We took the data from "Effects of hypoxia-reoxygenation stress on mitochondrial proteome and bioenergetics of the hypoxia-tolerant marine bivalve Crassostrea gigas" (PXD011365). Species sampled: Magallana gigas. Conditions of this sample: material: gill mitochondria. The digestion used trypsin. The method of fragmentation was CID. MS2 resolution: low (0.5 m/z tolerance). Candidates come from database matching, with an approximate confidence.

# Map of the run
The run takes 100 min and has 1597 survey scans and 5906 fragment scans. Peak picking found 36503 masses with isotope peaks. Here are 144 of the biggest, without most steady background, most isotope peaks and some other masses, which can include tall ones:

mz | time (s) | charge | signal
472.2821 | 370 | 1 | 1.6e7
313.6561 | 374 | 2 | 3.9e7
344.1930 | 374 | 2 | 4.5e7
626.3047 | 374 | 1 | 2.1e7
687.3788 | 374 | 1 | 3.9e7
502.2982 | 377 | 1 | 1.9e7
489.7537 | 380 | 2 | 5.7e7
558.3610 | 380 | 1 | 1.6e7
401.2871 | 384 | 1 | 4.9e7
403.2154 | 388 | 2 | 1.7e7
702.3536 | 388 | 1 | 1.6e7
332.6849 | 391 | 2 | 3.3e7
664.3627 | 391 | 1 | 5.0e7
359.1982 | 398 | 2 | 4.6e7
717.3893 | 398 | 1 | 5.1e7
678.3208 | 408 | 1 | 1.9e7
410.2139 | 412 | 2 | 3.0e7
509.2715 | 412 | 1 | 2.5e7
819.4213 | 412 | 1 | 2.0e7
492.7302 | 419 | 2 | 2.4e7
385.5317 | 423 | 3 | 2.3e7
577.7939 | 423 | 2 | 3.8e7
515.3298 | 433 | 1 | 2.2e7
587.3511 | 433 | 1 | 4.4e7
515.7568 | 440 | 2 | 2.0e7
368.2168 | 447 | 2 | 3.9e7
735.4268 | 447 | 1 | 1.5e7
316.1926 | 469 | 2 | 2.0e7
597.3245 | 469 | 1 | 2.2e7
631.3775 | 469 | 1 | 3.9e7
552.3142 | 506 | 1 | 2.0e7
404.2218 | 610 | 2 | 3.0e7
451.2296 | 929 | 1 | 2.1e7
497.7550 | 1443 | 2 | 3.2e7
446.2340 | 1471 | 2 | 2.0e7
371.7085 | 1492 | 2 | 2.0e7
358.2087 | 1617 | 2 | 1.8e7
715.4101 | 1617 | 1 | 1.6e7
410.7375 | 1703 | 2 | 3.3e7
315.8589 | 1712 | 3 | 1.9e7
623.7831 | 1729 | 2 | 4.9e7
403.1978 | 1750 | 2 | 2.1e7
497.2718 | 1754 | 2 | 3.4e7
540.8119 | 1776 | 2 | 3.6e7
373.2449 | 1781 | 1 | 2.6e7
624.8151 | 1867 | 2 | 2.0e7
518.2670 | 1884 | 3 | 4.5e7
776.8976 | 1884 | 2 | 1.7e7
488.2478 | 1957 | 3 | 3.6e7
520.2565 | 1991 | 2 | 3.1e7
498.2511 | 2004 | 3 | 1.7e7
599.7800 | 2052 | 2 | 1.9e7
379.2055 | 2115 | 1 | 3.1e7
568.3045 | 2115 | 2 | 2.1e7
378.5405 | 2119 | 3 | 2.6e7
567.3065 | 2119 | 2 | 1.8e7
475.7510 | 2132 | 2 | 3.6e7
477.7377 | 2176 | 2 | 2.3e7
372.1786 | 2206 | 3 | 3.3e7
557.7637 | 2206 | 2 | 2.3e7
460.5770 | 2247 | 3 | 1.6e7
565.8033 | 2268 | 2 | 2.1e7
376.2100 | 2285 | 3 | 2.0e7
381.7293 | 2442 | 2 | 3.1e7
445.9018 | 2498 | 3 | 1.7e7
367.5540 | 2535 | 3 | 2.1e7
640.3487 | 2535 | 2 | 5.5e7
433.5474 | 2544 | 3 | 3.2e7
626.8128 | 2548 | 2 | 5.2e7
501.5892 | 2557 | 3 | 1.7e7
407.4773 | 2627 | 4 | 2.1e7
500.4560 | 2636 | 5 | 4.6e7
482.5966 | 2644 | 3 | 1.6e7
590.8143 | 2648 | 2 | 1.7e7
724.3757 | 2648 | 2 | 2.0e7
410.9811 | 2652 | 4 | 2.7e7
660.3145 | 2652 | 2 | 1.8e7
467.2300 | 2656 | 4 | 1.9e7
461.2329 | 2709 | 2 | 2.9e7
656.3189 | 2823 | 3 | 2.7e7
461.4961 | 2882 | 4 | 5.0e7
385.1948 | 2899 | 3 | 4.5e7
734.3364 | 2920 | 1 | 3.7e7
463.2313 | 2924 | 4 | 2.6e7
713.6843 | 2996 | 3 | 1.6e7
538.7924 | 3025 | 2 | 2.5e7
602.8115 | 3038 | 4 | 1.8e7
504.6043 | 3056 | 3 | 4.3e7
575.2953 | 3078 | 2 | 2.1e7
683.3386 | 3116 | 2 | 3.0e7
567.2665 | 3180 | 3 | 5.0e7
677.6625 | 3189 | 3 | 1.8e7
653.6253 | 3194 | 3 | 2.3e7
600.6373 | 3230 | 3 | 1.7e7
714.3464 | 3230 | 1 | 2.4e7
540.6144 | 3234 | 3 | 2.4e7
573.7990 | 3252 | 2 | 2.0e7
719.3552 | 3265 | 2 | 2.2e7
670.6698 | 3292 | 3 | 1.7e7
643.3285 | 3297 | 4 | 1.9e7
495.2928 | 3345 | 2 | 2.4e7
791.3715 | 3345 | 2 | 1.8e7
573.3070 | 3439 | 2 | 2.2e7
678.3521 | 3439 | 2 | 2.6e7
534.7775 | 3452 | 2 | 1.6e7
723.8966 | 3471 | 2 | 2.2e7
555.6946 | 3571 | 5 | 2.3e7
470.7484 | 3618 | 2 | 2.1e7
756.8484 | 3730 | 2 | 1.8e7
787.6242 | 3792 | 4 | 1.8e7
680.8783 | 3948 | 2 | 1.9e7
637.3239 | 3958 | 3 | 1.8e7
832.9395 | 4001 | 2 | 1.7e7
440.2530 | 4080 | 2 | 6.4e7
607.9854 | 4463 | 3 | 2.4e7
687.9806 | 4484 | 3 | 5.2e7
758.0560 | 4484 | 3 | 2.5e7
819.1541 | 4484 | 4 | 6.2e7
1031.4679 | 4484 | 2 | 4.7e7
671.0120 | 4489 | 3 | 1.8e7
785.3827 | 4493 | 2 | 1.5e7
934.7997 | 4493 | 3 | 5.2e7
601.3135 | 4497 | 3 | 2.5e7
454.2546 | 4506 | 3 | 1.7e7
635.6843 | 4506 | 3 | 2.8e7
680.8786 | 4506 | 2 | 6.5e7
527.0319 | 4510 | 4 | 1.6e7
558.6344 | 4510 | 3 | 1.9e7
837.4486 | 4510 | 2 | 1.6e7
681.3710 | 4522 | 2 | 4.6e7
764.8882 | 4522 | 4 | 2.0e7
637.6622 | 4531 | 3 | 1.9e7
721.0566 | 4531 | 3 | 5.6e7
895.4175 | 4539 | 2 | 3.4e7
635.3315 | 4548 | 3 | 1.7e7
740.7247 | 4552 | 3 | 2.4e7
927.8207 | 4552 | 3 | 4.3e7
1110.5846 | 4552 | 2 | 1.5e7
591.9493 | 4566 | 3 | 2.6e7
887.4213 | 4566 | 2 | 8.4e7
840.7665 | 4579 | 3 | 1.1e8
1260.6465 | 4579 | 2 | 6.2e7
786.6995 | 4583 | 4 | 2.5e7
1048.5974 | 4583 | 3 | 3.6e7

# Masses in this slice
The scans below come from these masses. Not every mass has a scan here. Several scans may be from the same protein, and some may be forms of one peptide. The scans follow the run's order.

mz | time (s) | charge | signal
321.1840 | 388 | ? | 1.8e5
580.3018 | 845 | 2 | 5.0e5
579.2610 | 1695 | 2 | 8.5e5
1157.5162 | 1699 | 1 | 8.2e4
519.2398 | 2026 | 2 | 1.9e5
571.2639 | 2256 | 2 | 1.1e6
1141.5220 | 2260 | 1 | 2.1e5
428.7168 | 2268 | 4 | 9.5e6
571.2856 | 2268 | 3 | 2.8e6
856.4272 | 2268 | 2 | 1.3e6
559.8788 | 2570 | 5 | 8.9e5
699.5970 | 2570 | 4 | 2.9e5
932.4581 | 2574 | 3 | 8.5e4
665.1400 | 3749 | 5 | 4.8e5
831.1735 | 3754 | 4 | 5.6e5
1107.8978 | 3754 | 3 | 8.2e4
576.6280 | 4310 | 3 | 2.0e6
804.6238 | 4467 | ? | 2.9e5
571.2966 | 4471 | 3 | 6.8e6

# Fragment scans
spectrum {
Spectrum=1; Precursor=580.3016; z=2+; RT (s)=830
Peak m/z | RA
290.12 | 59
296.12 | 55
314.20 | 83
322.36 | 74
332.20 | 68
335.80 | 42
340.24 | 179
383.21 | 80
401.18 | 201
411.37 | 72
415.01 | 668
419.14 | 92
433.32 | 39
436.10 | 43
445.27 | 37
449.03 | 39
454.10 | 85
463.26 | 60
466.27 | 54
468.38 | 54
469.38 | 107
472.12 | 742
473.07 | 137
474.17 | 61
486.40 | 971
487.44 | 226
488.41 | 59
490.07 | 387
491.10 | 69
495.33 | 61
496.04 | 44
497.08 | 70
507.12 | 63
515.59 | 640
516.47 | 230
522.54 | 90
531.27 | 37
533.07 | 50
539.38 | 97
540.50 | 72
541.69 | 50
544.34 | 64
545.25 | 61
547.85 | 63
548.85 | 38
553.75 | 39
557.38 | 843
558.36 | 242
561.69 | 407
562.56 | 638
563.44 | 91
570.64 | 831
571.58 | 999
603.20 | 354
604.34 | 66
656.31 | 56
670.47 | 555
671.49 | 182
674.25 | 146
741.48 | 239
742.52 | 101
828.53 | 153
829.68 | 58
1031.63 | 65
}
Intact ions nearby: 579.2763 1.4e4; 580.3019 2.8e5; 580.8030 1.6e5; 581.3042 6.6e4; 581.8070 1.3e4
Assignment: (ac)-SSDSALAPNKK
Probability: 0.99
Fragment ions:
571.58 → parent-H2O^2+
486.40 → y4
557.38 → y5
472.12 → y9^2+ or b5-H2O
415.01 → y8^2+
670.47 → y6
490.07 → b5
603.20 → b6
558.36 → y5 isotope
741.48 → y7
487.44 → y4 isotope
401.18 → b4-H2O
671.49 → y6 isotope
828.53 → y8
674.25 → b7
469.38 → y4-NH3
742.52 → y7 isotope
539.38 → y5-H2O
419.14 → b4
314.20 → b3-H2O
491.10 → b5 isotope
332.20 → b3
604.34 → b6 isotope
829.68 → y8 isotope
656.31 → b7-H2O
468.38 → y4-H2O
335.80 → y6^2+

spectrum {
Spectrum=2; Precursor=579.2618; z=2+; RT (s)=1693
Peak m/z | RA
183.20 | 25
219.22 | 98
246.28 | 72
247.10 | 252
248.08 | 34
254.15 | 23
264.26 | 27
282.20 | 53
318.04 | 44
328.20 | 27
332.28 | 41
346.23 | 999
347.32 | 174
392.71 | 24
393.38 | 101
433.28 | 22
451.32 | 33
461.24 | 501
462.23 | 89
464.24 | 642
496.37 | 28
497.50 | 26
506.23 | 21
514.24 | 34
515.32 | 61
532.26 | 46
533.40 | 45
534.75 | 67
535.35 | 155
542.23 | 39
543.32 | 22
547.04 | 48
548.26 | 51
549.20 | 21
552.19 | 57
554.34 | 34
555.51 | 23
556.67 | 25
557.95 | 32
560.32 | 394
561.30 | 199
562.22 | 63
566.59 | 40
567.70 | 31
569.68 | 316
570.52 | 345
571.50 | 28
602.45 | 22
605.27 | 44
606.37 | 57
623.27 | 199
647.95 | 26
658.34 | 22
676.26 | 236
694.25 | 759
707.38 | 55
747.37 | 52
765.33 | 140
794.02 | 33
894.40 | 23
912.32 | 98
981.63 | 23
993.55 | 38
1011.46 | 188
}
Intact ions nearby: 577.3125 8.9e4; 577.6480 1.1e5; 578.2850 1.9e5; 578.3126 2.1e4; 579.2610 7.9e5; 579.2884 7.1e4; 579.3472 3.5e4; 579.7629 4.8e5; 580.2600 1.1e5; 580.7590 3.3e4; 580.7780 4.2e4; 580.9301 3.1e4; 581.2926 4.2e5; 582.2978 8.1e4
Assignment: YESATAAAM(ox)VQ
Probability: 0.99
Fragment ions:
694.25 → b7
464.24 → y4
570.52 → parent-H2O^2+
676.26 → b7-H2O
623.27 → b6
1011.46 → b10
535.35 → y5
765.33 → b8
393.38 → y3
912.32 → b9
246.28 → y2
606.37 → y6
552.19 → b5
707.38 → y7
747.37 → b8-H2O
605.27 → b6-H2O
993.55 → b10-H2O
451.32 → b4
894.40 → b9-H2O
433.28 → b4-H2O

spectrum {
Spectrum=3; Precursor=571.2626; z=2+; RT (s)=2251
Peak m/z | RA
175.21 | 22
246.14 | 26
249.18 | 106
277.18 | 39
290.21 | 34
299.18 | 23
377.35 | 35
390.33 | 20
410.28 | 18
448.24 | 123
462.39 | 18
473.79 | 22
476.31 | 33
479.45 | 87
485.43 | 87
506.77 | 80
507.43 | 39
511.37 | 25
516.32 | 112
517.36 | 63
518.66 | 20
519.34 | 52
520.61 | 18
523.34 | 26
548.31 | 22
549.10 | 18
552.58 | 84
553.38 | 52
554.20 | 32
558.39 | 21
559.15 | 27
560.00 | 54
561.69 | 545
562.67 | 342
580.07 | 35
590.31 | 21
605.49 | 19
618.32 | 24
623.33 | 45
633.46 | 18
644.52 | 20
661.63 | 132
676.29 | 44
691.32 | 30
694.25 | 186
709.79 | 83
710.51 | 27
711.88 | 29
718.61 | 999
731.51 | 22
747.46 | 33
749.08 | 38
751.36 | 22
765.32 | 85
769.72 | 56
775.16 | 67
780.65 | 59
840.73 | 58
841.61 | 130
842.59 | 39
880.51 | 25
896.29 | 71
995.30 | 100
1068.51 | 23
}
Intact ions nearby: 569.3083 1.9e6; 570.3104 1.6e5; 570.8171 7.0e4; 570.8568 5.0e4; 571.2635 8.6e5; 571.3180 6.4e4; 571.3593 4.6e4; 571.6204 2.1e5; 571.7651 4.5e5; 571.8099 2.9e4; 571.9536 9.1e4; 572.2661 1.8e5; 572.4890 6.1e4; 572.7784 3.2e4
Against scan 2, this peptide measures about 16.00 Da lighter. The peaks in common include that scan's b6, b7, b8 and y2. Shifted by that mass: scan 2's b9 to 896.29, b10 to 995.30, y3 to 377.35, y4 to 448.24, y5 to 519.34.
Assignment: YESATAAAMVQ
Probability: 0.99
Fragment ions:
694.25 → b7
448.24 → y4
995.30 → b10
765.32 → b8
896.29 → b9
519.34 → y5
623.33 → b6
676.29 → b7-H2O
377.35 → y3
747.46 → b8-H2O
691.32 → y7
246.14 → y2
590.31 → y6

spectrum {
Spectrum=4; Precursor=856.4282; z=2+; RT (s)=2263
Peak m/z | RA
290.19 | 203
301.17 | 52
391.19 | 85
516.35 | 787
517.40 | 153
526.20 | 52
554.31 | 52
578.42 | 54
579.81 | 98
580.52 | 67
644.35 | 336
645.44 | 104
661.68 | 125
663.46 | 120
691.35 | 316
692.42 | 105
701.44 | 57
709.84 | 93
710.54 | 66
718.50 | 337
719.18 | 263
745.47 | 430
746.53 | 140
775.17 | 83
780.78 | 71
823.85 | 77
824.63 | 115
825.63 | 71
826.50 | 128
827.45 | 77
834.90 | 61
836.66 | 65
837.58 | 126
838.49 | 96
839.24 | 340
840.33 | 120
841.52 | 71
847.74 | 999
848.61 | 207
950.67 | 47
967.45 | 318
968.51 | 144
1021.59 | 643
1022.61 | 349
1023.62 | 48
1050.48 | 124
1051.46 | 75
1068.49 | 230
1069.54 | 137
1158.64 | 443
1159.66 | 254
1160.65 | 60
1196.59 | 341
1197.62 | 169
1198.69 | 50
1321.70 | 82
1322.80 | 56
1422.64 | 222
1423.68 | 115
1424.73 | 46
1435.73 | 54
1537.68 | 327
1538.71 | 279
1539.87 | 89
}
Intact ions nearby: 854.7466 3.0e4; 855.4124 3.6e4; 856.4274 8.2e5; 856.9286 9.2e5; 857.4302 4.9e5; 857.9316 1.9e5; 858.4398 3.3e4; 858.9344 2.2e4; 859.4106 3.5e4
Assignment: YINYHYLTKPEDR
Probability: 0.99
Fragment ions:
847.74 → parent-H2O^2+
516.35 → y4
1021.59 → y8
1158.64 → y9
745.47 → y6
1022.61 → y8 isotope
1196.59 → b9
718.50 → y11^2+
644.35 → y5
1537.68 → b12
967.45 → b7
691.35 → b5
1538.71 → b12 isotope
1159.66 → y9 isotope
1068.49 → b8
1422.64 → b11
290.19 → y2
1197.62 → b9 isotope
517.40 → y4 isotope
968.51 → b7 isotope
746.53 → y6 isotope
1069.54 → b8 isotope
661.68 → y10^2+
1050.48 → b8-H2O
663.46 → a5
1423.68 → b11 isotope
692.42 → b5 isotope
645.44 → y5 isotope
579.81 → y9^2+
391.19 → b3
775.17 → y12^2+
1321.70 → y10
1322.80 → y10 isotope
1435.73 → y11
526.20 → a4
554.31 → b4

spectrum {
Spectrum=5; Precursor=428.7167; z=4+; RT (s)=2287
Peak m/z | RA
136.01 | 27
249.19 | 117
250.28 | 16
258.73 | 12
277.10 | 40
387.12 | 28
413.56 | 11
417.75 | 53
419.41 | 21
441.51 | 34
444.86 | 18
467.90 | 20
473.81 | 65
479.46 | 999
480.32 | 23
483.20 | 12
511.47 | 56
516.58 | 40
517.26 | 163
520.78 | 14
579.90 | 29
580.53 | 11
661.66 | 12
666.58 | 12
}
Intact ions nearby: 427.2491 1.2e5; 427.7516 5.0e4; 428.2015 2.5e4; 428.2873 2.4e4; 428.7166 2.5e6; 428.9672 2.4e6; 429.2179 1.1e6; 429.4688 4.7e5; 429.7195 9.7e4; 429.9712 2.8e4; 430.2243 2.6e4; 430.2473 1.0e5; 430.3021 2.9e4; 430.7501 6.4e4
Assignment: YINYHYLTKPEDR
Probability: 0.99
Fragment ions:
479.46 → y11^3+
517.26 → y12^3+
249.19 → a2
516.58 → y4
441.51 → y10^3+
579.90 → y9^2+
387.12 → y9^3+
419.41 → y3

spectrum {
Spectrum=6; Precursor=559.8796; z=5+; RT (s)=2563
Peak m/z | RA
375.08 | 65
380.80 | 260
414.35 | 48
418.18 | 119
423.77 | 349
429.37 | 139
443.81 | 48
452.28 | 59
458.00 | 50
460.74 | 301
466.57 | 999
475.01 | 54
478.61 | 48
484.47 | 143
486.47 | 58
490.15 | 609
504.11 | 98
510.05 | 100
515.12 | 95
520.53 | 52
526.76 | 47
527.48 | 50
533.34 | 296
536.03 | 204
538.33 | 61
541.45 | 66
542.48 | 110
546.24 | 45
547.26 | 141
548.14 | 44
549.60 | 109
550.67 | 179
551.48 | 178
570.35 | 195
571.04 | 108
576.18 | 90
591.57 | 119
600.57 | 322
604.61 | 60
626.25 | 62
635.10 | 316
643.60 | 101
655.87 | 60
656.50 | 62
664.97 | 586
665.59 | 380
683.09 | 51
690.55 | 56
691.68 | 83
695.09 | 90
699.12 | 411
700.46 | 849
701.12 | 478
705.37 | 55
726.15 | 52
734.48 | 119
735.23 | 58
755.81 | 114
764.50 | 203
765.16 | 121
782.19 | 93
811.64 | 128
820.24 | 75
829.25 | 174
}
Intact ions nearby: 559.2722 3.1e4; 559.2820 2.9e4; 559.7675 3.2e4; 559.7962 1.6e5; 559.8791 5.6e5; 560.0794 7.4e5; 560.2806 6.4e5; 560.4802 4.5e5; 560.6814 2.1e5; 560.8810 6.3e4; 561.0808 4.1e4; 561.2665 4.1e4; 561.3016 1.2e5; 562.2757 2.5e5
Assignment: VHIKDHPSPQEQAEEVKEFDAAYK
Probability: 0.99
Fragment ions:
466.57 → b12^3+
700.46 → y12^2+
490.15 → b13^3+
664.97 → y11^2+
699.12 → b12^2+
600.57 → y10^2+
635.10 → b11^2+
536.03 → y9^2+
764.50 → y13^2+
734.48 → b13^2+
452.28 → y4

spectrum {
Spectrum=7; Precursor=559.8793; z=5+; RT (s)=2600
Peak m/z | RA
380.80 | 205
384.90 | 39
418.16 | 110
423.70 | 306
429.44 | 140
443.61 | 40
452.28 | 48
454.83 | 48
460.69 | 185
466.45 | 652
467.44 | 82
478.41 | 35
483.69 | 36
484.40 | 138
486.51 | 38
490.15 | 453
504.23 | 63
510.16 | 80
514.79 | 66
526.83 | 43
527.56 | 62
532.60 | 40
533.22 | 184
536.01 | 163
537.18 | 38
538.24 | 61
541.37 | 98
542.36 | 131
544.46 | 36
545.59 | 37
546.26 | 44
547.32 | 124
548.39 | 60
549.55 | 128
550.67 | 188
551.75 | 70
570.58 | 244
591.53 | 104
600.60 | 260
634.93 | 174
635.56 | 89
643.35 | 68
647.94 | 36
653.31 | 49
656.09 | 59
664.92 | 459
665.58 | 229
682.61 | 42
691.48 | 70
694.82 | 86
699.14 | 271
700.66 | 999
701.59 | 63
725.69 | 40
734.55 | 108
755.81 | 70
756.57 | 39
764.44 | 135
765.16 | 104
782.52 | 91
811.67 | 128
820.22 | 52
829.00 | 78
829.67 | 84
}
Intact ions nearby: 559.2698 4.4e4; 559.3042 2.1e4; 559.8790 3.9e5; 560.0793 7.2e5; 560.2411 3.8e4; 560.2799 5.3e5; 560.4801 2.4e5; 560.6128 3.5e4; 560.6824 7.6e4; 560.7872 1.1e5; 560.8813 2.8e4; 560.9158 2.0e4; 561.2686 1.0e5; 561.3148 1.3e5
Same precursor as scan 6. Shared peaks include scan 6's b12^3+, b13^2+, b13^3+, y4, y9^2+, y11^2+, y12^2+ and y13^2+.
Assignment: VHIKDHPSPQEQAEEVKEFDAAYK
Probability: 0.99
Fragment ions:
700.66 → y12^2+
466.45 → b12^3+
664.92 → y11^2+
490.15 → b13^3+
699.14 → b12^2+
634.93 → b11^2+
536.01 → y9^2+
764.44 → y13^2+
734.55 → b13^2+
829.00 → y14^2+
452.28 → y4
478.41 → b4

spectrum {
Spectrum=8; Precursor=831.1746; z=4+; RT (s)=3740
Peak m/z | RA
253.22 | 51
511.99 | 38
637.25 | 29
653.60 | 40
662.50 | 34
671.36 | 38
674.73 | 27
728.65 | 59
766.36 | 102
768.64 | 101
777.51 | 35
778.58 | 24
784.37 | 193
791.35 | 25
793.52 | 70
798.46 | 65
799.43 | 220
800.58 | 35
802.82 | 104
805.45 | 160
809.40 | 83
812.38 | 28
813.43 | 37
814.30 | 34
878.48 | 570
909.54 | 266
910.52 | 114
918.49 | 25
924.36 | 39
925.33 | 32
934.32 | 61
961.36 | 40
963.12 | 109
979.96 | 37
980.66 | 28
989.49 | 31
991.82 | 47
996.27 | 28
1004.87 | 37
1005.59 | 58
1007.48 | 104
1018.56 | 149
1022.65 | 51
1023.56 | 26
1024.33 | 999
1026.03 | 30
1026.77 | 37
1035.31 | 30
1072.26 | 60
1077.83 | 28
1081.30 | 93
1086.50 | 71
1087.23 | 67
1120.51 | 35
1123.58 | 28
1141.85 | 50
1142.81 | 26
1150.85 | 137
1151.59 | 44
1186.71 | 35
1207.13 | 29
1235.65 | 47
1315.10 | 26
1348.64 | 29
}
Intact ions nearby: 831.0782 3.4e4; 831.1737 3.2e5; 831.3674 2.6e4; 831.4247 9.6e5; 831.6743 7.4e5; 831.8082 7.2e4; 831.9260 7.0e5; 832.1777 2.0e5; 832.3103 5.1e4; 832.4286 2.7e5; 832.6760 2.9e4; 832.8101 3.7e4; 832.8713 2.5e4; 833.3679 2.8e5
Assignment: DHPSPQEQAEEVKEFDAAYKLPIEKPVIN
Probability: 0.99
Fragment ions:
1024.33 → y27^3+
909.54 → y8
799.43 → b21-H2O^3+ or b21-NH3^3+
805.45 → b21^3+
1150.85 → y10 or b20^2+
910.52 → y8 isotope
802.82 → b14^2+
1086.50 → b19^2+
1022.65 → y9
253.22 → b2
662.50 → b6
1207.13 → b21^2+
812.38 → y7
1023.56 → y9 isotope
791.35 → b7

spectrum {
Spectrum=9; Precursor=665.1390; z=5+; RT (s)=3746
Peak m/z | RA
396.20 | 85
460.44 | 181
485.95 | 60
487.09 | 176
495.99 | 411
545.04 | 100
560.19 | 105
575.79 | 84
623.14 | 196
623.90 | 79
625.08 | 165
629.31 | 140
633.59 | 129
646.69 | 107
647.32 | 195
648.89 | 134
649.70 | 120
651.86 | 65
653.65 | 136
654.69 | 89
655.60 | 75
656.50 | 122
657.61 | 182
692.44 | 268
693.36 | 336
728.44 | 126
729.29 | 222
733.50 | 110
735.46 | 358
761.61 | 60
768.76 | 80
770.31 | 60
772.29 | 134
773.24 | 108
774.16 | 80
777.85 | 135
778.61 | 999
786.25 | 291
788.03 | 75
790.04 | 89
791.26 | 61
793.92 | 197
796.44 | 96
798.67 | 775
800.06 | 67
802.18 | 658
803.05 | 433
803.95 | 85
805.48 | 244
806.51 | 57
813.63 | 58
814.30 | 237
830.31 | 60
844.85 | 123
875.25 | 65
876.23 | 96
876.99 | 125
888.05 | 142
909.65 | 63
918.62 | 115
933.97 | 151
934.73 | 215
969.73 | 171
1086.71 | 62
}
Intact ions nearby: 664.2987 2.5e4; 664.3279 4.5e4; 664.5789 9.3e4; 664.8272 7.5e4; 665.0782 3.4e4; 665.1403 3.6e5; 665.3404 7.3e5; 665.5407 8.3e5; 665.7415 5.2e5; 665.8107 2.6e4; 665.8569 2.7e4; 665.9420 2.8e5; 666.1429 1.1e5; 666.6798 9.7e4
Assignment: DHPSPQEQAEEVKEFDAAYKLPIEKPVIN
Probability: 0.90
Fragment ions:
495.99 → b9^2+
735.46 → y19^3+
693.36 → y12^2+
786.25 → y14^2+
657.61 → y11^2+
460.44 → b8^2+
969.73 → b17^2+
933.97 → b16^2+
396.20 → b7^2+
875.25 → b23^3+
909.65 → y8
1086.71 → b19^2+

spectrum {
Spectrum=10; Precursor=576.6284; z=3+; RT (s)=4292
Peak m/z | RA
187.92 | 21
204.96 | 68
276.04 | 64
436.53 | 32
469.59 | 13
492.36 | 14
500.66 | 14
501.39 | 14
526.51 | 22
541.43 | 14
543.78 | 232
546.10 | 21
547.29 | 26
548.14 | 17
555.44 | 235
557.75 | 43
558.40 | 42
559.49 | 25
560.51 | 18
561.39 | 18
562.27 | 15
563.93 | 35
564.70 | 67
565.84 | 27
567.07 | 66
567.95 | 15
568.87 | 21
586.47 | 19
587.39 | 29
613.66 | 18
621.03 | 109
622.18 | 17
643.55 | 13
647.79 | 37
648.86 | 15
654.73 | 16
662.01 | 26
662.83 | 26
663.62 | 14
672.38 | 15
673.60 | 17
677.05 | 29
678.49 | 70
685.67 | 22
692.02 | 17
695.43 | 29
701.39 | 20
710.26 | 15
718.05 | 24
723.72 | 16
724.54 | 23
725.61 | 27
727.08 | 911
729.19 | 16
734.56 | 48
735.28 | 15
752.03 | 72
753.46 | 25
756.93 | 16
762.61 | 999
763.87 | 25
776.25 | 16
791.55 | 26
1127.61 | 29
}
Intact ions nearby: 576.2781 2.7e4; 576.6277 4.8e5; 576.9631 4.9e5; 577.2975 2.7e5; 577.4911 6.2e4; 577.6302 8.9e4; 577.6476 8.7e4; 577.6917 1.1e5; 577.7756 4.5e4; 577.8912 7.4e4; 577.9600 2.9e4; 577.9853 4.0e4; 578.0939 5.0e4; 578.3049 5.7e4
Assignment: GM(ox)APDLPEDLYHLIK
Probability: 0.98
Fragment ions:
762.61 → y13^2+
727.08 → y12^2+
555.44 → y9-H2O^2+
621.03 → y10^2+
204.96 → b2
276.04 → b3
1127.61 → y9
791.55 → b14^2+

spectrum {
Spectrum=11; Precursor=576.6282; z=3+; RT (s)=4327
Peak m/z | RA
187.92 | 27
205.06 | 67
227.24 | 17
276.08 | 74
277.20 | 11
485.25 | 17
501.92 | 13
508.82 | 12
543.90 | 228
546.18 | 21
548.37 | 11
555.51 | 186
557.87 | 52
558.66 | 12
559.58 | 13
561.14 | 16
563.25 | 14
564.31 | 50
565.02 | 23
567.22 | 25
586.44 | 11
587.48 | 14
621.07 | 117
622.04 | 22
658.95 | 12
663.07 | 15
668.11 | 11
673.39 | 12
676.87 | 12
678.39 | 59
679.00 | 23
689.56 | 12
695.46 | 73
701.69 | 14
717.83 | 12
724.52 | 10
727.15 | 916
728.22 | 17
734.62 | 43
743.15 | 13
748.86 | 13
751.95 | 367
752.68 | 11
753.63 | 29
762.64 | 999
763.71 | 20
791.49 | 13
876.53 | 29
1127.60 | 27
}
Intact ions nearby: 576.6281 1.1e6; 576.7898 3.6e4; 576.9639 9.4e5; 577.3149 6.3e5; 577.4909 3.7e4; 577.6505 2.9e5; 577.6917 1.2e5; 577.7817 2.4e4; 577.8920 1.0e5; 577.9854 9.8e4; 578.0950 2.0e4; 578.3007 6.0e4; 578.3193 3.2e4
Same precursor as scan 10. Recurring here: that scan's b2, b3, y9, y10^2+, y12^2+ and y13^2+.
Assignment: GM(ox)APDLPEDLYHLIK
Probability: 0.99
Fragment ions:
762.64 → y13^2+
727.15 → y12^2+
555.51 → y9-H2O^2+
621.07 → y10^2+
276.08 → b3
205.06 → b2
557.87 → y14^3+
564.31 → y9^2+
753.63 → y13-H2O^2+
1127.60 → y9

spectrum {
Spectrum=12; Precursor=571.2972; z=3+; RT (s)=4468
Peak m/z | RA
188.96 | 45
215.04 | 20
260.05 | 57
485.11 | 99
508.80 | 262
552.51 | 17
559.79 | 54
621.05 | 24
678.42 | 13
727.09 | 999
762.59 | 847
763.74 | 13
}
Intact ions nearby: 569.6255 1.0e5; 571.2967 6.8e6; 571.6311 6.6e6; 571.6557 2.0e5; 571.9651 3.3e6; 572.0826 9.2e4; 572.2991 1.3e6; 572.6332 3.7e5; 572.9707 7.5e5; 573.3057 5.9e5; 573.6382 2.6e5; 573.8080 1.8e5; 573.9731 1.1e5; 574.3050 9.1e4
Against scan 11, this peptide measures about 15.99 Da lighter. Recurring here: that scan's y10^2+ and y13^2+. Shifted by that mass: that scan's b2 to 188.96.
Assignment: GMAPDLPEDLYHLIK
Probability: 0.90
Fragment ions:
727.09 → y12^2+ or b13^2+
762.59 → y13^2+
508.80 → y13^3+
485.11 → y12^3+
188.96 → b2
621.05 → y10^2+

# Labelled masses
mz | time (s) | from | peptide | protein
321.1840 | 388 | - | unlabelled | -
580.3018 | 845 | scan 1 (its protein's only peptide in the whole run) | (ac)-SSDSALAPNKK | Cytochrome c oxidase assembly factor 6-like protein (A0A8W8HXI4) (rests on one peptide)
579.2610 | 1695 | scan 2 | YESATAAAM(ox)VQ | Small ribosomal subunit protein uS15 (A0A8W8N791)
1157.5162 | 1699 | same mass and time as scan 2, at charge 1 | YESATAAAM(ox)VQ | Small ribosomal subunit protein uS15 (A0A8W8N791)
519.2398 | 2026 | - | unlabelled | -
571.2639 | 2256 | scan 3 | YESATAAAMVQ | Small ribosomal subunit protein uS15 (A0A8W8N791)
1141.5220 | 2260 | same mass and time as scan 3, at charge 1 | YESATAAAMVQ | Small ribosomal subunit protein uS15 (A0A8W8N791)
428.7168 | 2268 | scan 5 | YINYHYLTKPEDR | Mitochondrial pyruvate carrier (A0A8W8JL13)
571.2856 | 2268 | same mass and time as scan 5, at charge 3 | YINYHYLTKPEDR | Mitochondrial pyruvate carrier (A0A8W8JL13)
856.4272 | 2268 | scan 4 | YINYHYLTKPEDR | Mitochondrial pyruvate carrier (A0A8W8JL13)
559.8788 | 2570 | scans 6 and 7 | VHIKDHPSPQEQAEEVKEFDAAYK | Mitochondrial pyruvate carrier (A0A8W8JL13)
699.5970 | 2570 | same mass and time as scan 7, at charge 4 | VHIKDHPSPQEQAEEVKEFDAAYK | Mitochondrial pyruvate carrier (A0A8W8JL13)
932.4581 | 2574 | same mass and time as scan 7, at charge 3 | VHIKDHPSPQEQAEEVKEFDAAYK | Mitochondrial pyruvate carrier (A0A8W8JL13)
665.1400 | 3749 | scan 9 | DHPSPQEQAEEVKEFDAAYKLPIEKPVIN | Mitochondrial pyruvate carrier (A0A8W8JL13)
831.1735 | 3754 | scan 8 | DHPSPQEQAEEVKEFDAAYKLPIEKPVIN | Mitochondrial pyruvate carrier (A0A8W8JL13)
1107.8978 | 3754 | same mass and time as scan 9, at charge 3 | DHPSPQEQAEEVKEFDAAYKLPIEKPVIN | Mitochondrial pyruvate carrier (A0A8W8JL13)
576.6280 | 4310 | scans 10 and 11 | GM(ox)APDLPEDLYHLIK | Small ribosomal subunit protein uS15 (A0A8W8N791)
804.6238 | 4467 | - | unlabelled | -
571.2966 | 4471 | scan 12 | GMAPDLPEDLYHLIK | Small ribosomal subunit protein uS15 (A0A8W8N791)

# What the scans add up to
- Scans 2, 3, 10, 11 and 12: 2 peptides of Small ribosomal subunit protein uS15 (A0A8W8N791, Magallana gigas). These scans cover residues 134-148 and 196-206 of its 206 residues.
- Scans 4, 5, 6, 7, 8 and 9: 3 peptides of Mitochondrial pyruvate carrier (A0A8W8JL13, Magallana gigas). These scans cover residues 44-56 and 78-110 of its 110 residues.